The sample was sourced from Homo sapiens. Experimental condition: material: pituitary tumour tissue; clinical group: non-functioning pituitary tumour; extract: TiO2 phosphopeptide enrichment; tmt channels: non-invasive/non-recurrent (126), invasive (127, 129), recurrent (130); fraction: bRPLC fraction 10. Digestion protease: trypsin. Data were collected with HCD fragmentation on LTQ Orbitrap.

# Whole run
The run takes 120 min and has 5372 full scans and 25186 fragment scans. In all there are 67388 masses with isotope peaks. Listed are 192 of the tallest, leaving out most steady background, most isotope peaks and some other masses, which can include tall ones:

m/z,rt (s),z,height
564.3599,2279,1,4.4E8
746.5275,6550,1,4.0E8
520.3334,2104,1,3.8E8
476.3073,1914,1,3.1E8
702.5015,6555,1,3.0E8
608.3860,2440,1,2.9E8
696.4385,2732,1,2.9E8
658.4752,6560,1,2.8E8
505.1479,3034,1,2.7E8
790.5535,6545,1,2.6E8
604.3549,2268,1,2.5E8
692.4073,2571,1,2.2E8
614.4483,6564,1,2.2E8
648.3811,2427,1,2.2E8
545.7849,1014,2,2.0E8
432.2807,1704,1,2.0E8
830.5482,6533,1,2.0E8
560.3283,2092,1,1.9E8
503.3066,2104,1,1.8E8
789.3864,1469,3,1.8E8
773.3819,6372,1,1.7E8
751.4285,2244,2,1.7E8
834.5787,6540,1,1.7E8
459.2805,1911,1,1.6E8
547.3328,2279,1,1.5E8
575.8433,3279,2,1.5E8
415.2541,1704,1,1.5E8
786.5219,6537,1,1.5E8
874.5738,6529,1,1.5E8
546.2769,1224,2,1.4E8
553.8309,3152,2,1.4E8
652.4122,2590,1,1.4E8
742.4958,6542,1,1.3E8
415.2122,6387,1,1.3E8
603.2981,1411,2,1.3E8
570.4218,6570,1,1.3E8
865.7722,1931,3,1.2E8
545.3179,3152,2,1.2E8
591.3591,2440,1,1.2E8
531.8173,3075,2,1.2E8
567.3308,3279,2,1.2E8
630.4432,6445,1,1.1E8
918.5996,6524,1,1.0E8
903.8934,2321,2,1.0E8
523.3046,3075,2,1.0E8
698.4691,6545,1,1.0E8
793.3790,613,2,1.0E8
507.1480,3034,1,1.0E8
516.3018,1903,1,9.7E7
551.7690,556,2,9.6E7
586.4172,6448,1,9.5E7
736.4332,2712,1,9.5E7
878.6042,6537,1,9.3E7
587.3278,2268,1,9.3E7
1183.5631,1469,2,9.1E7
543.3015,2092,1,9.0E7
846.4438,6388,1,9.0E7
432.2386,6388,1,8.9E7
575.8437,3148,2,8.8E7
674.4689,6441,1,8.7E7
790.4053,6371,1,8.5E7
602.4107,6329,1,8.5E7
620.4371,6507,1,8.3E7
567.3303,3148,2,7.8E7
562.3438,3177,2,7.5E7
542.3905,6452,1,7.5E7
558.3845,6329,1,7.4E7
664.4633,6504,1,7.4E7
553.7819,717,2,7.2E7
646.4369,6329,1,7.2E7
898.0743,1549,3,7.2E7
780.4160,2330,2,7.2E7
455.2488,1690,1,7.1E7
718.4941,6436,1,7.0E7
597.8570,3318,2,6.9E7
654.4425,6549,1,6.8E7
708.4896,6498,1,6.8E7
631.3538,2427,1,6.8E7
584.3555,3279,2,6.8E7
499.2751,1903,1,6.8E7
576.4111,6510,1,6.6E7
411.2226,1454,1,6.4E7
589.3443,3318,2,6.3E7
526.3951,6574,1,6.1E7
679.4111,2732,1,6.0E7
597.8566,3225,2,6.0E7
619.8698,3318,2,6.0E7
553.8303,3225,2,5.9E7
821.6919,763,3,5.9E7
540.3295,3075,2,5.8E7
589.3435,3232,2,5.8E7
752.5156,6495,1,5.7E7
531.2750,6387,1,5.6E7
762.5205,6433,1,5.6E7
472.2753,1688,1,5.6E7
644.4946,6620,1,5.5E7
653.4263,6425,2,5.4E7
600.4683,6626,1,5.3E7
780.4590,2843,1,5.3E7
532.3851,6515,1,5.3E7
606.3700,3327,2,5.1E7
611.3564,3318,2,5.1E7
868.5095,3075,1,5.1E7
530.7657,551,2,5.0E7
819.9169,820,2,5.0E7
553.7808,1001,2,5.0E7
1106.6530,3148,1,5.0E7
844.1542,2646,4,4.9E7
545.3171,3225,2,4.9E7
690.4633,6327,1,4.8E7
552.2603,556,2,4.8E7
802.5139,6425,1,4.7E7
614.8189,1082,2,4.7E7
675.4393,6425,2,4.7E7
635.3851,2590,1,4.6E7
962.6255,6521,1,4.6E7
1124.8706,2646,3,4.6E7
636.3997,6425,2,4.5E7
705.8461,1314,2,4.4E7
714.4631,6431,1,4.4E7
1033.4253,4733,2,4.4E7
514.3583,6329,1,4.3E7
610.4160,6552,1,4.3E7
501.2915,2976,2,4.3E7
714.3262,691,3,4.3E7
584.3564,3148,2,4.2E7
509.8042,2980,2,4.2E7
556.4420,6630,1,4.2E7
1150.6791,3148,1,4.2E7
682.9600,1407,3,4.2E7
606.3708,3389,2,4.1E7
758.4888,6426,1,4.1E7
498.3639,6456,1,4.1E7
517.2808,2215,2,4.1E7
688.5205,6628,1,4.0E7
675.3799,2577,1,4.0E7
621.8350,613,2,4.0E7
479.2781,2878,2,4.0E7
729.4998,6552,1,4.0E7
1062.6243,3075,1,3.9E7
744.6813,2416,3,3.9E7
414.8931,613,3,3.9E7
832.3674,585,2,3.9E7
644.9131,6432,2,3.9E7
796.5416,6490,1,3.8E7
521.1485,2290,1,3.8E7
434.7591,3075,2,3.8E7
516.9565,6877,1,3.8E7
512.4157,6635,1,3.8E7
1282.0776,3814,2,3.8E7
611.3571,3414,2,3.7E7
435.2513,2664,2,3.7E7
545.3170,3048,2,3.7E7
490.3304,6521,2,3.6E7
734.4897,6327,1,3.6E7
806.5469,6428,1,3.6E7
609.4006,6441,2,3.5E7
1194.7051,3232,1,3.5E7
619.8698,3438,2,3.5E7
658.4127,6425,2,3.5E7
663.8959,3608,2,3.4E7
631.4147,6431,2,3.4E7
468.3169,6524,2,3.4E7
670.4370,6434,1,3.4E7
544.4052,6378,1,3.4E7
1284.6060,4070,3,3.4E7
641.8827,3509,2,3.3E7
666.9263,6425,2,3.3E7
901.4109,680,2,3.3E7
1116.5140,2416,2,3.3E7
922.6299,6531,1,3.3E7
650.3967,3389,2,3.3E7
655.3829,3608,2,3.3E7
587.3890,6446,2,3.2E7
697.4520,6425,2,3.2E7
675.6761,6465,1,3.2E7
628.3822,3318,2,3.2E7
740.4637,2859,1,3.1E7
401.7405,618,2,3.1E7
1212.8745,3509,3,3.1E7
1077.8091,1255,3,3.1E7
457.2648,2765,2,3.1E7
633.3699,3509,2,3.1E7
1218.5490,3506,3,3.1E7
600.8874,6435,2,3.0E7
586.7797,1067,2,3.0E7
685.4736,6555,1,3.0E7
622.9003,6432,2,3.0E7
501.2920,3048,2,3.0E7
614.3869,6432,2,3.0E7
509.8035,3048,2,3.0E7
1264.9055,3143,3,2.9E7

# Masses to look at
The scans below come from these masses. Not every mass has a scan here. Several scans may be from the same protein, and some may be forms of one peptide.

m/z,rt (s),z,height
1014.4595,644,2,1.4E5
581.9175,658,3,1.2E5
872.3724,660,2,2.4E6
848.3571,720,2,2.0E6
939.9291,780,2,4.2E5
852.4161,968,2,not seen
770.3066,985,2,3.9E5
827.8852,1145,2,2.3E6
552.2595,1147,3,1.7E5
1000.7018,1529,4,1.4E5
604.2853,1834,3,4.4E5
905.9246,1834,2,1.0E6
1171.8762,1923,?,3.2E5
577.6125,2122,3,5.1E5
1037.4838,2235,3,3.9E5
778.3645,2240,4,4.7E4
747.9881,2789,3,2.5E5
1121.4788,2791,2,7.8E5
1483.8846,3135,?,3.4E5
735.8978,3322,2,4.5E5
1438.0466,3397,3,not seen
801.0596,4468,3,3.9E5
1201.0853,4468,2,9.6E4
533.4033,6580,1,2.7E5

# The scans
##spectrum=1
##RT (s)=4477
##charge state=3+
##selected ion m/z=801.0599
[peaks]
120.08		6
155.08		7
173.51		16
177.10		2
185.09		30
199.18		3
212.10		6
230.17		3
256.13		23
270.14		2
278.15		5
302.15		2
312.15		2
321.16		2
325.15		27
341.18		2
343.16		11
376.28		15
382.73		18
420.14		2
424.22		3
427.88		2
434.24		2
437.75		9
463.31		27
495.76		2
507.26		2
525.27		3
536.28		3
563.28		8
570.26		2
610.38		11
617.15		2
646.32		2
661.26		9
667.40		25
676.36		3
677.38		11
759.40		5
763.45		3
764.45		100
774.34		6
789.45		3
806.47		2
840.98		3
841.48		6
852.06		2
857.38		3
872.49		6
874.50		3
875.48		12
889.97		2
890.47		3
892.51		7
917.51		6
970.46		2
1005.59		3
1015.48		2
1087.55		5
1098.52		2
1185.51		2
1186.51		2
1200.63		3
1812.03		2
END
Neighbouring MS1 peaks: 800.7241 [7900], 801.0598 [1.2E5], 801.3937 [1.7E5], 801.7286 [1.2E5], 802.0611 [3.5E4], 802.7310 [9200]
Labelled peaks: 376.28 is y1 +K[+229.1629], 463.31 is y2 +S, 610.38 is y3 +F, 667.40 is y4 +G, 764.45 is y5 +P, 382.73 is y5^2, 892.51 is y6 +Q, 1005.59 is y7 +L, 889.97 is y14^2, 185.09 is b2 +[+42.0106]-AA, 256.13 is b3 +A, 343.16 is b4 +S, 874.50 is y6-18, 875.48 is y6-17, 437.75 is y6-18^2, 840.98 is y14-98^2, 325.15 is b4-18, 424.22 is b5-18, 525.27 is b6-98, 1185.51 is b12-98, 155.08 is int. PG, 302.15 is int. PGF, 661.26 is int. PPGS[+79.9663]LE, 120.08 is Imm-F, 230.17 is whole tag, 841.48 is y14-98^2 isotope, 890.47 is y14^2 isotope, 1186.51 is b12-98 isotope
Best match: [+42.0106]-AAASVT[+79.9663]PPGS[+79.9663]LELLQPGFSK[+229.1629]
Estimated probability: 95%
Runners-up: n/a
Source protein: TNF receptor-associated factor 2 (TRAF2, Q12933)

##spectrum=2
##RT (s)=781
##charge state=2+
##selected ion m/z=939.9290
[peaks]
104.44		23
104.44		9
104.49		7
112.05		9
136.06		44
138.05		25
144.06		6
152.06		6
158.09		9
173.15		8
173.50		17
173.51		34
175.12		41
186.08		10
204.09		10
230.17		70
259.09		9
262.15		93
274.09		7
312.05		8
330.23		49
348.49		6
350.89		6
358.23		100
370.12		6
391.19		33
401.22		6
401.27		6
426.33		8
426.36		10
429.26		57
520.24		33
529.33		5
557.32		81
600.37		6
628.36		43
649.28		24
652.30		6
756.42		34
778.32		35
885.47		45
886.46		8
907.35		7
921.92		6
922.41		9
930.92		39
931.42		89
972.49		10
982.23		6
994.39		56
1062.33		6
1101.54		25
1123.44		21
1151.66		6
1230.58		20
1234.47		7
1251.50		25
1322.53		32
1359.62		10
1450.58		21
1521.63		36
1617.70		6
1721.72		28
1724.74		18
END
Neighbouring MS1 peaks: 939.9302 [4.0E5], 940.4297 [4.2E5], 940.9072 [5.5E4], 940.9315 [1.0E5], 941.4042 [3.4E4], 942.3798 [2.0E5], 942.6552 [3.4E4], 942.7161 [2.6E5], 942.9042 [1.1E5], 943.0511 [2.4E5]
Labelled peaks: 175.12 is y1 +R, 262.15 is y2 +S, 391.19 is y3 +E, 520.24 is y4 +E, 649.28 is y5 +E, 778.32 is y6 +E, 907.35 is y7 +E, 994.39 is y8 +S, 1123.44 is y9 +E, 1251.50 is y10 +Q, 1322.53 is y11 +A, 1450.58 is y12 +Q, 1521.63 is y13 +A, 358.23 is b1 +[+229.1629]-Q, 429.26 is b2 +A, 557.32 is b3 +Q, 628.36 is b4 +A, 756.42 is b5 +Q, 885.47 is b6 +E, 972.49 is b7 +S, 1101.54 is b8 +E, 1230.58 is b9 +E, 1359.62 is b10 +E, 1617.70 is b12 +EE, 158.09 is y1-17, 1234.47 is y10-17, 330.23 is a1, 401.27 is a2, 529.33 is a3, 600.37 is a4, 930.92 is precursor-18^2, 931.42 is precursor-17^2, 259.09 is int. EE, 230.17 is whole tag
Best match: [+229.1629]-QAQAQESEEEEESR
Estimated probability: 99%
Runners-up: n/a
Source protein: DnaJ homolog subfamily C member 17 (DNAJC17, Q9NVM6)

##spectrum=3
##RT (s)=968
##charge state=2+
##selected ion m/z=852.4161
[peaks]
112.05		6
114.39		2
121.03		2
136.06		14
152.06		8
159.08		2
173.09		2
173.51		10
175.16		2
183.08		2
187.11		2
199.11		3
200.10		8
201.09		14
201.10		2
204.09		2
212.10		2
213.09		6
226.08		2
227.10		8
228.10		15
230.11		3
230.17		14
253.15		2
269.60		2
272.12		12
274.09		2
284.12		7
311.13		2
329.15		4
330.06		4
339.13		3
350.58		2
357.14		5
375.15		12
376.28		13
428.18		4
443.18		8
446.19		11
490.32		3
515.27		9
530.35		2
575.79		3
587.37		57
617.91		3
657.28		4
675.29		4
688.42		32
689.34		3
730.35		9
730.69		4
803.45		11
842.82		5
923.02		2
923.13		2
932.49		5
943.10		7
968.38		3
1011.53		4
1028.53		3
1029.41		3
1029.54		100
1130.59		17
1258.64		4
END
Labelled peaks: 376.28 is y1 +K[+229.1629], 490.32 is y2 +N, 587.37 is y3 +P, 688.42 is y4 +T, 803.45 is y5 +D, 932.49 is y6 +E, 1029.54 is y7 +P, 515.27 is y7^2, 1130.59 is y8 +T, 1258.64 is y9 +Q, 375.15 is b4, 446.19 is b5 +A, 675.29 is b7 +QT, 1011.53 is y7-18, 228.10 is b3-18, 357.14 is b4-18, 428.18 is b5-18, 657.28 is b7-18, 159.08 is int. SA, 173.09 is int. AE-28, 183.08 is int. AE-18, 199.11 is int. TP, 200.10 is int. AQ, 201.09 is int. AE, 212.10 is int. PN, 227.10 is int. PE, 230.11 is int. QT, 272.12 is int. AEA, 311.13 is int. EAQ-18, 329.15 is int. EAQ, 443.18 is int. TPED, 230.17 is whole tag
Best match: SSAEAQTPEDTPNK[+229.1629]
Estimated probability: 99%
Runners-up: n/a
Source protein: Trans-Golgi network integral membrane protein 2 (TGOLN2, O43493)

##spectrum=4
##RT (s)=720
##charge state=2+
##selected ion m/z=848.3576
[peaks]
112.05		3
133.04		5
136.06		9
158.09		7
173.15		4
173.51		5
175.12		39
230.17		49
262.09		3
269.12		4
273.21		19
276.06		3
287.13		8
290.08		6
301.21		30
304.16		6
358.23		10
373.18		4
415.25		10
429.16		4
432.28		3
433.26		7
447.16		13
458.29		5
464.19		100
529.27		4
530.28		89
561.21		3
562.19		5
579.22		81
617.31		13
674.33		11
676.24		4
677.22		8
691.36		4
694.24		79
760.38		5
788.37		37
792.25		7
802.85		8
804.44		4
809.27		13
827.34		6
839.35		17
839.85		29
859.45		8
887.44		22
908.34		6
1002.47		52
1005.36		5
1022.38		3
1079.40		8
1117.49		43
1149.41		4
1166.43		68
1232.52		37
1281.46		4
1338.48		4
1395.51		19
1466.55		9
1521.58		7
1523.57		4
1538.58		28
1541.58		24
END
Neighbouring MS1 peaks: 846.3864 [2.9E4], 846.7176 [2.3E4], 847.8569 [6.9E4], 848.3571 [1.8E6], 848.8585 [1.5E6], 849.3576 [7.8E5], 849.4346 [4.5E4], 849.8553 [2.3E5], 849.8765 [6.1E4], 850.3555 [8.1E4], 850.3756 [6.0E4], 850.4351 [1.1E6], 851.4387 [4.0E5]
Labelled peaks: 175.12 is y1 +R, 304.16 is y2 +E, 464.19 is y3 +C[+57.0215], 579.22 is y4 +D, 694.24 is y5 +D, 809.27 is y6 +D, 908.34 is y7 +V, 1022.38 is y8 +N, 1079.40 is y9 +G, 1166.43 is y10 +S, 1281.46 is y11 +D, 1338.48 is y12 +G, 1395.51 is y13 +G, 301.21 is b1 +[+229.1629]-A, 358.23 is b2 +G, 415.25 is b3 +G, 530.28 is b4 +D, 617.31 is b5 +S, 674.33 is b6 +G, 788.37 is b7 +N, 887.44 is b8 +V, 1002.47 is b9 +D, 1117.49 is b10 +D, 1232.52 is b11 +D, 1521.58 is b13 +C[+57.0215]E, 158.09 is y1-17, 287.13 is y2-17, 447.16 is y3-17, 561.21 is y4-18, 562.19 is y4-17, 676.24 is y5-18, 677.22 is y5-17, 792.25 is y6-17, 1005.36 is y8-17, 1149.41 is y10-17, 273.21 is a1, 760.38 is a7, 859.45 is a8, 839.35 is precursor-18^2, 839.85 is precursor-17^2, 262.09 is int. C[+57.0215]E-28, 276.06 is int. DC[+57.0215], 290.08 is int. C[+57.0215]E, 133.04 is Imm-C(cam), 230.17 is whole tag
Best match: [+229.1629]-AGGDSGNVDDDC[+57.0215]ER
Estimated probability: 99%
Runners-up: n/a
Source protein: Ubiquitin carboxyl-terminal hydrolase 47 (USP47, Q96K76)

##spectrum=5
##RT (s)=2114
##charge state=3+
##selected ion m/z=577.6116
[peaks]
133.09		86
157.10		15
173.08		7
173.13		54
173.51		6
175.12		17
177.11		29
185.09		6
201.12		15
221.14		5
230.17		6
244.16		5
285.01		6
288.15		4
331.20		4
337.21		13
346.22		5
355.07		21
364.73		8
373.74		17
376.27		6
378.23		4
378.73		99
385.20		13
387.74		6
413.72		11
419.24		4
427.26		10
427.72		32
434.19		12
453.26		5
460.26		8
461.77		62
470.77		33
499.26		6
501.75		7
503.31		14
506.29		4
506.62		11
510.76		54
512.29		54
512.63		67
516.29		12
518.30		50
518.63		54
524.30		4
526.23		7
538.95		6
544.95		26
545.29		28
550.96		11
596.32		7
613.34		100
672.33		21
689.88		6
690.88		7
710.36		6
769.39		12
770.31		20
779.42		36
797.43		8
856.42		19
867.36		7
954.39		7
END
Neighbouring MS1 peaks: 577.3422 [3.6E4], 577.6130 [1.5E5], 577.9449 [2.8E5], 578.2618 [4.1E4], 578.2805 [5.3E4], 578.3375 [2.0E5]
Labelled peaks: 175.12 is y1 +R, 419.24 is y3 +PF, 516.29 is y4 +P, 613.34 is y5 +P, 337.21 is b4^2, 427.72 is b5^2 +T[+79.9663], 499.26 is y4-17, 596.32 is y5-17, 779.42 is y7-98, 378.73 is b5-98^2, 427.26 is b6-98^2, 510.76 is b7-98^2, 544.95 is precursor-98^3, 230.17 is whole tag, 545.29 is precursor-98^3 isotope
Best match: [+229.1629]-SLSRT[+79.9663]PS[+79.9663]PPPFR
Estimated probability: 95%
Runners-up: n/a
Source protein: Arginine/serine-rich coiled-coil protein 2 (RSRC2, Q7L4I2)

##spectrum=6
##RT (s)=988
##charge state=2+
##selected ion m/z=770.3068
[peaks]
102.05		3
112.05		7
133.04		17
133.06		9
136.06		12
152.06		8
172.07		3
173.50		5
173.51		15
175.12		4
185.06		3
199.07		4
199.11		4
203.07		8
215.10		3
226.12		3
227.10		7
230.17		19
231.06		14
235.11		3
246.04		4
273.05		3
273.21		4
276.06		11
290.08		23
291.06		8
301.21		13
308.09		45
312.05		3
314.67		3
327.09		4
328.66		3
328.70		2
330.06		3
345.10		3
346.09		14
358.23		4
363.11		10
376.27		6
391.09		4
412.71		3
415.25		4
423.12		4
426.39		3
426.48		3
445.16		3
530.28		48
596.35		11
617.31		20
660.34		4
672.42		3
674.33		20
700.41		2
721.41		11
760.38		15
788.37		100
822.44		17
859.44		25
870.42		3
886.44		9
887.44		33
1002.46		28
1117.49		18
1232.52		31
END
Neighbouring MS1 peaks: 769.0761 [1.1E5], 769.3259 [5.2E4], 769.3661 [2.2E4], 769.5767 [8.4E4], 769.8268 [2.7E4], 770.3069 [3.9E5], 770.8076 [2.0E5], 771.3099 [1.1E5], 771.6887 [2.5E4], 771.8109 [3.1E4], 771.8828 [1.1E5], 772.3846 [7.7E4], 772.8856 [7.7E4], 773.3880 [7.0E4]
Against scan 4, the neutral mass is about 156.10 Da lighter. Shared peaks include that scan's b4, b5, b6, b7, b8, b9, b10 and b11. Shifted by that mass: that scan's y3 to 308.09 (y2 here), y4 to 423.12 (y3 here).
Labelled peaks: 308.09 is y2 +C[+57.0215]E, 423.12 is y3 +D, 301.21 is b1 +[+229.1629]-A, 358.23 is b2 +G, 415.25 is b3 +G, 530.28 is b4 +D, 617.31 is b5 +S, 674.33 is b6 +G, 788.37 is b7 +N, 887.44 is b8 +V, 1002.46 is b9 +D, 1117.49 is b10 +D, 1232.52 is b11 +D, 290.08 is y2-18, 870.42 is b8-17, 273.21 is a1, 760.38 is a7, 859.44 is a8, 172.07 is int. GN, 185.06 is int. DS-18, 203.07 is int. DS, 215.10 is int. VD, 231.06 is int. DD, 276.06 is int. DC[+57.0215], 346.09 is int. DDD, 391.09 is int. DDC[+57.0215], 445.16 is int. VDDD, 102.05 is Imm-E, 133.04 is Imm-C(cam), 230.17 is whole tag
Best match: [+229.1629]-AGGDSGNVDDDC[+57.0215]E
Estimated probability: 99%
Runners-up: n/a
Source protein: Ubiquitin carboxyl-terminal hydrolase 47 (USP47, Q96K76)

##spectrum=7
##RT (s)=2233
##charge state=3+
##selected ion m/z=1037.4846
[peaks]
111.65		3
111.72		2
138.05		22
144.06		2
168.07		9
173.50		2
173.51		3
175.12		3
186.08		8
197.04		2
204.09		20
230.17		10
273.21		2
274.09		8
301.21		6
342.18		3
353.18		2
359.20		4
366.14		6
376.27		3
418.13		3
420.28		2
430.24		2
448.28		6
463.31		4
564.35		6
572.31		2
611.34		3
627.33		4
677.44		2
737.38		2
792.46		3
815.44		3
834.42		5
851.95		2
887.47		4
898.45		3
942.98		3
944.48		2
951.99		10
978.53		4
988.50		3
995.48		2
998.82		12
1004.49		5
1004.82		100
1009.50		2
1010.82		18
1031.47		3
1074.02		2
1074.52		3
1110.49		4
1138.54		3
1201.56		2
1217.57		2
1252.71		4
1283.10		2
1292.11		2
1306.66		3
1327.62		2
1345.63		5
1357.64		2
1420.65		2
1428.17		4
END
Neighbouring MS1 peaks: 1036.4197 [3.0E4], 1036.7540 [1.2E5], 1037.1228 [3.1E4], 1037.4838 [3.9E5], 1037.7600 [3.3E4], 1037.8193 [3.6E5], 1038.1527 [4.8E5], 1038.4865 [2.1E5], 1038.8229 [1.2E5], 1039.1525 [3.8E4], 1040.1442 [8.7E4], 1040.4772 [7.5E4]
Labelled peaks: 175.12 is y1 +R, 359.20 is y3 +PS, 430.24 is y4 +A, 572.31 is y6 +AA, 815.44 is y9 +TAA, 944.48 is y10 +E, 1217.57 is y13 +GSE, 1345.63 is y15 +GA, 851.95 is y16^2 +K[+229.1629], 887.47 is y17^2 +A, 951.99 is y18^2 +E, 1009.50 is y19^2 +D, 1074.02 is y20^2 +E, 1138.54 is y21^2 +E, 301.21 is b1 +[+229.1629]-A, 448.28 is b2 +F, 611.34 is b3 +Y, 342.18 is y3-17, 1327.62 is y15-18, 942.98 is y18-18^2, 1201.56 is y23-98^2, 1283.10 is y24-98^2, 737.38 is b5-98, 1110.49 is b8-98, 834.42 is b11-98^2, 898.45 is b13-98^2, 1292.11 is b22-98^2, 273.21 is a1, 420.28 is a2, 1004.82 is precursor-98^3, 1031.47 is precursor-18^3, 230.17 is whole tag, 1074.52 is y20^2 isotope
Best match: [+229.1629]-AFYGS[+79.9663]EEDEAK[+229.1629]GAGSEETAAAAAPSR
Estimated probability: 99%
Runners-up: n/a
Source protein: AP-3 complex subunit beta-2 (AP3B2, Q13367)

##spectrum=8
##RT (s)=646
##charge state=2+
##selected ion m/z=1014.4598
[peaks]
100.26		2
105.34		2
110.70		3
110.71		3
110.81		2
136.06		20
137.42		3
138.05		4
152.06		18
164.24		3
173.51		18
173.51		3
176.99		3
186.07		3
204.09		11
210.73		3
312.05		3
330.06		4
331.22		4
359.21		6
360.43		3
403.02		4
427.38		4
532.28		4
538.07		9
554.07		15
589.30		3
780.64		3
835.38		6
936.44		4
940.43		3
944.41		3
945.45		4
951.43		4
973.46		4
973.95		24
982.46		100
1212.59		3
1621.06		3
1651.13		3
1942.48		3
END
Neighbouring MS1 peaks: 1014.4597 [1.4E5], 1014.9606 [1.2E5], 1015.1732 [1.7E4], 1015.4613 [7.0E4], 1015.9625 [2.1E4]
Labelled peaks: 532.28 is y6, 835.38 is y9 +SES, 936.44 is y10 +T, 359.21 is b1 +[+229.1629]-E, 589.30 is b3 +TE, 945.45 is b6 +NNQ, 331.22 is a1, 982.46 is precursor-64^2
Best match: [+229.1629]-ETENNQM[+15.9949]TSESGATAGR
Estimated probability: 90%
Runners-up: n/a
Source protein: E3 ubiquitin-protein ligase Praja-2 (PJA2, O43164)

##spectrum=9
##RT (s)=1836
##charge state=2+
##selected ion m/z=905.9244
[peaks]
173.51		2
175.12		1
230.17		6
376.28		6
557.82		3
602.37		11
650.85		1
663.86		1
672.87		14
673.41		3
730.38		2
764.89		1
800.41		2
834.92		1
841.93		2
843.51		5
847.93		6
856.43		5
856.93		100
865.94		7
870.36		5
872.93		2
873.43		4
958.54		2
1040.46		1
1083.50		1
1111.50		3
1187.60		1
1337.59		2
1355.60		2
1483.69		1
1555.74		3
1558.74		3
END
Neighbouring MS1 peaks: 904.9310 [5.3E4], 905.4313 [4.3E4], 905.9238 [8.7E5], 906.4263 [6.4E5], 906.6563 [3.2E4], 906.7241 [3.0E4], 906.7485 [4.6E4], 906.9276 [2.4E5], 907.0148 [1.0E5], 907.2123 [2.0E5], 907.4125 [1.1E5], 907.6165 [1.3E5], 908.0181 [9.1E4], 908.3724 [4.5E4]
Labelled peaks: 376.28 is y1 +K[+229.1629], 602.37 is y3 +PE, 673.41 is y4 +A, 843.51 is y6 +GL, 958.54 is y7 +D, 557.82 is y8^2 +R, 672.87 is y10^2 +TE, 730.38 is y11^2 +D, 663.86 is y10-18^2, 764.89 is y12-98^2, 800.41 is y13-98^2, 870.36 is b8-98, 1040.46 is b10-98, 1111.50 is b11-98, 1337.59 is b13-98, 856.93 is precursor-98^2, 230.17 is whole tag
Best match: [+42.0106]-AAS[+79.9663]DTERDGLAPEK[+229.1629]
Estimated probability: 95%
Runners-up: n/a
Source protein: Arginine/serine-rich coiled-coil protein 2 (RSRC2, Q7L4I2)

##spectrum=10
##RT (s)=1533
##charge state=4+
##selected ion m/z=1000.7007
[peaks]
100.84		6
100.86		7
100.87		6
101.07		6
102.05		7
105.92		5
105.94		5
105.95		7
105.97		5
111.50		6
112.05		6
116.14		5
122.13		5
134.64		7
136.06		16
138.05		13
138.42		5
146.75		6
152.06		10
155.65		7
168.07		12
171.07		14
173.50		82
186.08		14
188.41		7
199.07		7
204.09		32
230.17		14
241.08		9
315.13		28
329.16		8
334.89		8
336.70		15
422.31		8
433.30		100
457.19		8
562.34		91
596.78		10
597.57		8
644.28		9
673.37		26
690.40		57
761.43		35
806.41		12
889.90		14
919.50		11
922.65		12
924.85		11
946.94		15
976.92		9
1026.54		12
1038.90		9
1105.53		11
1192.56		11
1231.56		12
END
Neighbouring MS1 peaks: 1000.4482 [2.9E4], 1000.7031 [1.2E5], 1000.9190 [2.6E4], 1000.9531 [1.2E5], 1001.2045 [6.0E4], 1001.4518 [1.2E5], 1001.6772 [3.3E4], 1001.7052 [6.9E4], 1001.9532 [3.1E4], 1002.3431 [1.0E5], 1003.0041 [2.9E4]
Labelled peaks: 433.30 is y2 +GK[+229.1629], 562.34 is y3 +E, 690.40 is y4 +Q, 761.43 is y5 +A, 919.50 is y7 +GT, 1105.53 is b10, 1192.56 is b11 +S, 596.78 is b11^2, 1231.56 is b22^2, 673.37 is y4-17, 336.70 is y4-18^2, 315.13 is int. EQG, 457.19 is int. PTEE, 101.07 is Imm-Q, 102.05 is Imm-E, 230.17 is whole tag
Best match: K[+229.1629]EGGGDSSASSPTEEEQEQGEIGAC[+57.0215]SDEGTAQEGK[+229.1629]
Estimated probability: 30%
Runners-up: [+229.1629]-KEGGGDSSASSPTEEEQEQGEIGAC[+57.0215]SDEGTAQEGK[+229.1629] (prob. 30%)
Positional isomers that this scan does not fully resolve.
Source protein: MARCKS-related protein (MARCKSL1, P49006), if the peptide is right

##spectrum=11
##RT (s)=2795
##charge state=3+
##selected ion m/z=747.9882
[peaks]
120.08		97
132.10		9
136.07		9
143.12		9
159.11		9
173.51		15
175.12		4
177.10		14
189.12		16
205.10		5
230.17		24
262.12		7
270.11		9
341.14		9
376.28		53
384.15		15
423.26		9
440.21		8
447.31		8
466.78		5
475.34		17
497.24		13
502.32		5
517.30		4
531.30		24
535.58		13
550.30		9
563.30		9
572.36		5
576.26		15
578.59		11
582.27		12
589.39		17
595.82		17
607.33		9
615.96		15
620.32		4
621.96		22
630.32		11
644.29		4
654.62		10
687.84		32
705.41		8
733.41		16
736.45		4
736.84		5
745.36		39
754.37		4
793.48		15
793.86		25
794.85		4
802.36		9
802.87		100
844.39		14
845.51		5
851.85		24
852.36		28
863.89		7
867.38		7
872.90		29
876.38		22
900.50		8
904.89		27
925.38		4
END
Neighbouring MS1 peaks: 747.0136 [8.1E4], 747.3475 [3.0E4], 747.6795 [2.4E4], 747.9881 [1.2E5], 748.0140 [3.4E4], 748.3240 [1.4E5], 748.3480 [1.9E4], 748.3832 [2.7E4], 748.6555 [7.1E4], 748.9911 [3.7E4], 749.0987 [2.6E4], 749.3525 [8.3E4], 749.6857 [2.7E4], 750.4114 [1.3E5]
Labelled peaks: 132.10 is y1 +L, 189.12 is y2 +G, 845.51 is b3 +[+229.1629]-K[+229.1629]EE, 423.26 is b3^2, 466.78 is b4^2 +S, 531.30 is b5^2 +E, 595.82 is b6^2 +E, 736.84 is b8^2 +S[+79.9663]D, 851.85 is b10^2 +DD, 925.38 is b11^2 +M[+15.9949], 630.32 is b7-98^2, 687.84 is b8-98^2, 745.36 is b9-98^2, 802.87 is b10-98^2, 876.38 is b11-98^2, 904.89 is b12-98^2, 177.10 is int. GF-28, 205.10 is int. GF, 262.12 is int. GFG, 120.08 is Imm-F, 230.17 is whole tag, 852.36 is b10^2 isotope
Best match: [+229.1629]-K[+229.1629]EESEES[+79.9663]DDDM[+15.9949]GFGL
Estimated probability: 99%
Runners-up: n/a
Source protein: Large ribosomal subunit protein P2 (RPLP2, P05387) (or a close relative)

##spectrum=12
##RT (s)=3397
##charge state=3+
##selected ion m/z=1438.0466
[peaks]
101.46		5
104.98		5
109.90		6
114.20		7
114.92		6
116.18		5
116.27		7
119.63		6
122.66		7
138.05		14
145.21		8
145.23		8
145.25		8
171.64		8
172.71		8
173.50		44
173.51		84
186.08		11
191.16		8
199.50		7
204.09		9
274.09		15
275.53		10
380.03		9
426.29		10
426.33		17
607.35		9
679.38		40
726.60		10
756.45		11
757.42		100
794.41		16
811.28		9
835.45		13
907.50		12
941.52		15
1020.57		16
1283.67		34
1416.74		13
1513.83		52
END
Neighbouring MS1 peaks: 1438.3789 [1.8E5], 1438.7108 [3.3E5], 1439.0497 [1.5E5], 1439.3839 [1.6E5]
Labelled peaks: 679.38 is y4, 794.41 is y5 +D, 907.50 is y6 +L, 1020.57 is y7 +L, 1513.83 is y12, 757.42 is y12^2, 756.45 is b5, 941.52 is b7 +GQ, 1283.67 is b11, 607.35 is int. PPEGLL
Best match: [+229.1629]-IVEGQGQGADVGPSADEVNNNTC[+57.0215]SAVPPEGLLLDSSEK[+229.1629]
Estimated probability: 60%
Runners-up: n/a
Source protein: Kinesin-like protein KIF1A (KIF1A, Q12756), if the peptide is right

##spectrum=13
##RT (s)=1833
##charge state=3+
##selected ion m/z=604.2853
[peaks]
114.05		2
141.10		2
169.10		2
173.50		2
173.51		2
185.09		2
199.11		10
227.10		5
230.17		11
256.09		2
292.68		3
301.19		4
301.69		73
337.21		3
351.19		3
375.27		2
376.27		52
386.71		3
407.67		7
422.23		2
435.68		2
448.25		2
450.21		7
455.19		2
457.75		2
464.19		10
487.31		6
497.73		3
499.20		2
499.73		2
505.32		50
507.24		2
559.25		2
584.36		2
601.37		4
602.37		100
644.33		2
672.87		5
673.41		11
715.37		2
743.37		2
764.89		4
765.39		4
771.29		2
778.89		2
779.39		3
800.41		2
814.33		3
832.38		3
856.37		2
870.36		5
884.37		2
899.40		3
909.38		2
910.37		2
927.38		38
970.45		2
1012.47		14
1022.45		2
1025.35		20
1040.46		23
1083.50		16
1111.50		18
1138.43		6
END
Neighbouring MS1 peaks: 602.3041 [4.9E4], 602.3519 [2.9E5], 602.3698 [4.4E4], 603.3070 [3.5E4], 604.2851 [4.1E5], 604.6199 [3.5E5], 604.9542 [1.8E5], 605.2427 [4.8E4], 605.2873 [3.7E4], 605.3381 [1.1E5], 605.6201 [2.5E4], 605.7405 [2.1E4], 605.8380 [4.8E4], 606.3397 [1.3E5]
Same neutral mass as scan 9, at another charge and at about the same time. Recurring here: scan 9's y1, y3, y4 and y10^2.
Labelled peaks: 376.27 is y1 +K[+229.1629], 505.32 is y2 +E, 602.37 is y3 +P, 301.69 is y3^2, 673.41 is y4 +A, 337.21 is y4^2, 672.87 is y10^2, 114.05 is b1 +[+42.0106]-A, 185.09 is b2 +A, 1025.35 is b9, 1138.43 is b10 +L, 487.31 is y2-18, 584.36 is y3-18, 292.68 is y3-18^2, 764.89 is y12-98^2, 800.41 is y13-98^2, 870.36 is b8-98, 435.68 is b8-98^2, 927.38 is b9-98, 464.19 is b9-98^2, 1040.46 is b10-98, 1111.50 is b11-98, 141.10 is int. AP-28, 169.10 is int. AP, 199.11 is int. PE-28, 227.10 is int. PE, 230.17 is whole tag, 765.39 is y12-98^2 isotope
Best match: [+42.0106]-AAS[+79.9663]DTERDGLAPEK[+229.1629]
Estimated probability: 98%
Runners-up: n/a
Source protein: Arginine/serine-rich coiled-coil protein 2 (RSRC2, Q7L4I2)

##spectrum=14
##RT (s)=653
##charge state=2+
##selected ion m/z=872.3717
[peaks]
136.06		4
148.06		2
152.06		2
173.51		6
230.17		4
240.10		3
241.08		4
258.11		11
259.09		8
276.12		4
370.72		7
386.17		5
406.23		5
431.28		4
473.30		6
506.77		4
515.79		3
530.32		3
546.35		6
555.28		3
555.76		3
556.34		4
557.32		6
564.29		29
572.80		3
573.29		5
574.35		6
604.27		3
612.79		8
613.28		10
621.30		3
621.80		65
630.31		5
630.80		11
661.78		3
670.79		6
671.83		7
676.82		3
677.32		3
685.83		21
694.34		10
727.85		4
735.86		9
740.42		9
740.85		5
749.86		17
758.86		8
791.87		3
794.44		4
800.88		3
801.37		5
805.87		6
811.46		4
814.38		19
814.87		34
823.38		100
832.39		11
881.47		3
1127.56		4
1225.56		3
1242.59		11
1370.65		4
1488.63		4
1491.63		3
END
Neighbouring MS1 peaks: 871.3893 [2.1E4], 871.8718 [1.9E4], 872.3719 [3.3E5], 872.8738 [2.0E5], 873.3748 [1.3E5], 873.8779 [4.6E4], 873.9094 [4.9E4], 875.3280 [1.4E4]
Labelled peaks: 148.06 is y1 +E, 276.12 is y2 +Q, 473.30 is b2 +[+229.1629]-SR, 574.35 is b3 +T, 555.76 is b8^2, 613.28 is b9^2 +D, 670.79 is b10^2 +D, 258.11 is y2-18, 259.09 is y2-17, 386.17 is y3-18, 556.34 is b3-18, 557.32 is b3-17, 740.42 is b5-98, 811.46 is b6-98, 406.23 is b6-98^2, 506.77 is b8-98^2, 1127.56 is b9-98, 564.29 is b9-98^2, 604.27 is b9-18^2, 1242.59 is b10-98, 621.80 is b10-98^2, 661.78 is b10-18^2, 1370.65 is b11-98, 685.83 is b11-98^2, 749.86 is b12-98^2, 546.35 is a3, 823.38 is precursor-98^2, 230.17 is whole tag
Best match: [+229.1629]-SRTPS[+79.9663]ASNDDQQE
Estimated probability: 95%
Runners-up: n/a
Source protein: Small glutamine-rich tetratricopeptide repeat-containing protein alpha (SGTA, O43765)

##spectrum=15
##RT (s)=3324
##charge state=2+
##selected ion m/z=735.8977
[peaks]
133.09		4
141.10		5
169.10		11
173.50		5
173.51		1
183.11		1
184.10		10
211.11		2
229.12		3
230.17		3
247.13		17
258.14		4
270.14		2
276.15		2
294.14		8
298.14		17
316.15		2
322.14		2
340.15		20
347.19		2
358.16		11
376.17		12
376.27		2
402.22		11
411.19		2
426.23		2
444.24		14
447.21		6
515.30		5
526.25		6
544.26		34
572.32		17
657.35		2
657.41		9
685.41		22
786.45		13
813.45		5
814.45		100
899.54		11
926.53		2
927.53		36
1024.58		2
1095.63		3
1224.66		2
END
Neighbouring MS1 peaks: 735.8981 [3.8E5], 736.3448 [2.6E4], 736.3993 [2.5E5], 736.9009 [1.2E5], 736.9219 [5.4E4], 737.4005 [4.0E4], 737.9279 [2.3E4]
Labelled peaks: 276.15 is y3 +VSA, 347.19 is y4 +A, 444.24 is y5 +P, 258.14 is y3-18, 426.23 is y5-18, 230.17 is whole tag
Best match: [+229.1629]-HVQYGNVPAVSA
Estimated probability: 80%
Runners-up: n/a
Source protein: Zinc finger protein 462 (ZNF462, Q96JM2), if the peptide is right

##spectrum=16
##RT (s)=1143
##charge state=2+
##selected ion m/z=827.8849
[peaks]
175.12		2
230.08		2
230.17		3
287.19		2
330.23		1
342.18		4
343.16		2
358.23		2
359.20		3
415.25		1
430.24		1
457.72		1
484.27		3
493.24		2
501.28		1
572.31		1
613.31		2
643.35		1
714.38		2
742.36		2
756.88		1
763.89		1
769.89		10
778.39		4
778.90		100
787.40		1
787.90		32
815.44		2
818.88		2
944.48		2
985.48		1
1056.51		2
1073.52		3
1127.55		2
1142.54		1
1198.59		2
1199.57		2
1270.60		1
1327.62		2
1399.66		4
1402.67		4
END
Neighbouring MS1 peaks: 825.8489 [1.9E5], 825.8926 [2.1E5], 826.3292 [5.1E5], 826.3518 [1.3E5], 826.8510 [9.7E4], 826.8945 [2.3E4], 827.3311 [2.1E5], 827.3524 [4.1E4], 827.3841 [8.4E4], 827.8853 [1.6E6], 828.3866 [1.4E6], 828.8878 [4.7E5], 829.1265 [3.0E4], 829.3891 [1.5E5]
Compared with scan 7, this peptide measures about 1455.68 Da lighter. Recurring here: scan 7's y1, y3, y4, y6, y9 and y10.
Labelled peaks: 175.12 is y1 +R, 359.20 is y3 +PS, 430.24 is y4 +A, 501.28 is y5 +A, 572.31 is y6 +A, 643.35 is y7 +A, 714.38 is y8 +A, 815.44 is y9 +T, 944.48 is y10 +E, 1073.52 is y11 +E, 287.19 is b1 +[+229.1629]-G, 358.23 is b2 +A, 415.25 is b3 +G, 342.18 is y3-17, 1142.54 is y12-98, 1199.57 is y13-98, 1270.60 is y14-98, 484.27 is b4-98, 613.31 is b5-98, 742.36 is b6-98, 985.48 is b9-98, 1056.51 is b10-98, 1127.55 is b11-98, 1198.59 is b12-98, 330.23 is a2, 778.90 is precursor-98^2, 818.88 is precursor-18^2, 230.17 is whole tag
Best match: [+229.1629]-GAGS[+79.9663]EETAAAAAPSR
Estimated probability: 99%
Runners-up: n/a
Source protein: AP-3 complex subunit beta-2 (AP3B2, Q13367)

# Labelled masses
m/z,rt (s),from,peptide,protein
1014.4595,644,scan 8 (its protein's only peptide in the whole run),[+229.1629]-ETENNQM[+15.9949]TSESGATAGR,PJA2 (rests on one peptide)
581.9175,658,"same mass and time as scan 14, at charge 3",[+229.1629]-SRTPS[+79.9663]ASNDDQQE,SGTA
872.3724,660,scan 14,[+229.1629]-SRTPS[+79.9663]ASNDDQQE,SGTA
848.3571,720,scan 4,[+229.1629]-AGGDSGNVDDDC[+57.0215]ER,USP47
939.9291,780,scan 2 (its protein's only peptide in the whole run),[+229.1629]-QAQAQESEEEEESR,DNAJC17 (rests on one peptide)
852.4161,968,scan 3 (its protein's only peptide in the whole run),SSAEAQTPEDTPNK[+229.1629],TGOLN2 (rests on one peptide)
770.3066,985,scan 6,[+229.1629]-AGGDSGNVDDDC[+57.0215]E,USP47
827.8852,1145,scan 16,[+229.1629]-GAGS[+79.9663]EETAAAAAPSR,AP3B2
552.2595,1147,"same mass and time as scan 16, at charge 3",[+229.1629]-GAGS[+79.9663]EETAAAAAPSR,AP3B2
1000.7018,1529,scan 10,K[+229.1629]EGGGDSSASSPTEEEQEQGEIGAC[+57.0215]SDEGTAQEGK[+229.1629] (only a guess),"MARCKSL1, if the peptide is right"
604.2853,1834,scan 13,[+42.0106]-AAS[+79.9663]DTERDGLAPEK[+229.1629],RSRC2
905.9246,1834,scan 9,[+42.0106]-AAS[+79.9663]DTERDGLAPEK[+229.1629],RSRC2
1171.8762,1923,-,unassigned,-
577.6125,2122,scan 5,[+229.1629]-SLSRT[+79.9663]PS[+79.9663]PPPFR,RSRC2
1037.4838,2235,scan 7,[+229.1629]-AFYGS[+79.9663]EEDEAK[+229.1629]GAGSEETAAAAAPSR,AP3B2
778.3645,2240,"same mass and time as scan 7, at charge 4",[+229.1629]-AFYGS[+79.9663]EEDEAK[+229.1629]GAGSEETAAAAAPSR,AP3B2
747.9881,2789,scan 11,[+229.1629]-K[+229.1629]EESEES[+79.9663]DDDM[+15.9949]GFGL,RPLP2 (or a close relative)
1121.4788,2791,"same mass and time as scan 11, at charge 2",[+229.1629]-K[+229.1629]EESEES[+79.9663]DDDM[+15.9949]GFGL,RPLP2 (or a close relative)
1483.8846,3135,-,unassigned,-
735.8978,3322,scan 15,[+229.1629]-HVQYGNVPAVSA (uncertain),"ZNF462, if the peptide is right"
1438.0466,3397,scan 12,[+229.1629]-IVEGQGQGADVGPSADEVNNNTC[+57.0215]SAVPPEGLLLDSSEK[+229.1629] (uncertain),"KIF1A, if the peptide is right"
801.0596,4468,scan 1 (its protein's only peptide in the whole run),[+42.0106]-AAASVT[+79.9663]PPGS[+79.9663]LELLQPGFSK[+229.1629],TRAF2 (rests on one peptide)
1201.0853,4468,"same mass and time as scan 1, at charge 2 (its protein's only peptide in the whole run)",[+42.0106]-AAASVT[+79.9663]PPGS[+79.9663]LELLQPGFSK[+229.1629],TRAF2 (rests on one peptide)
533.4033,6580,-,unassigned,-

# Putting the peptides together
- Scans 4 and 6: 2 peptides of Ubiquitin carboxyl-terminal hydrolase 47 (USP47, Q96K76). These scans cover residues 845-858 of its 1375 residues.
- Scans 5, 9 and 13: 2 peptides of Arginine/serine-rich coiled-coil protein 2 (RSRC2, Q7L4I2). These scans cover residues 2-15 and 216-227 of its 434 residues.
- Scans 7 and 16: 2 peptides of AP-3 complex subunit beta-2 (AP3B2, Q13367). These scans cover residues 268-293 of its 1082 residues.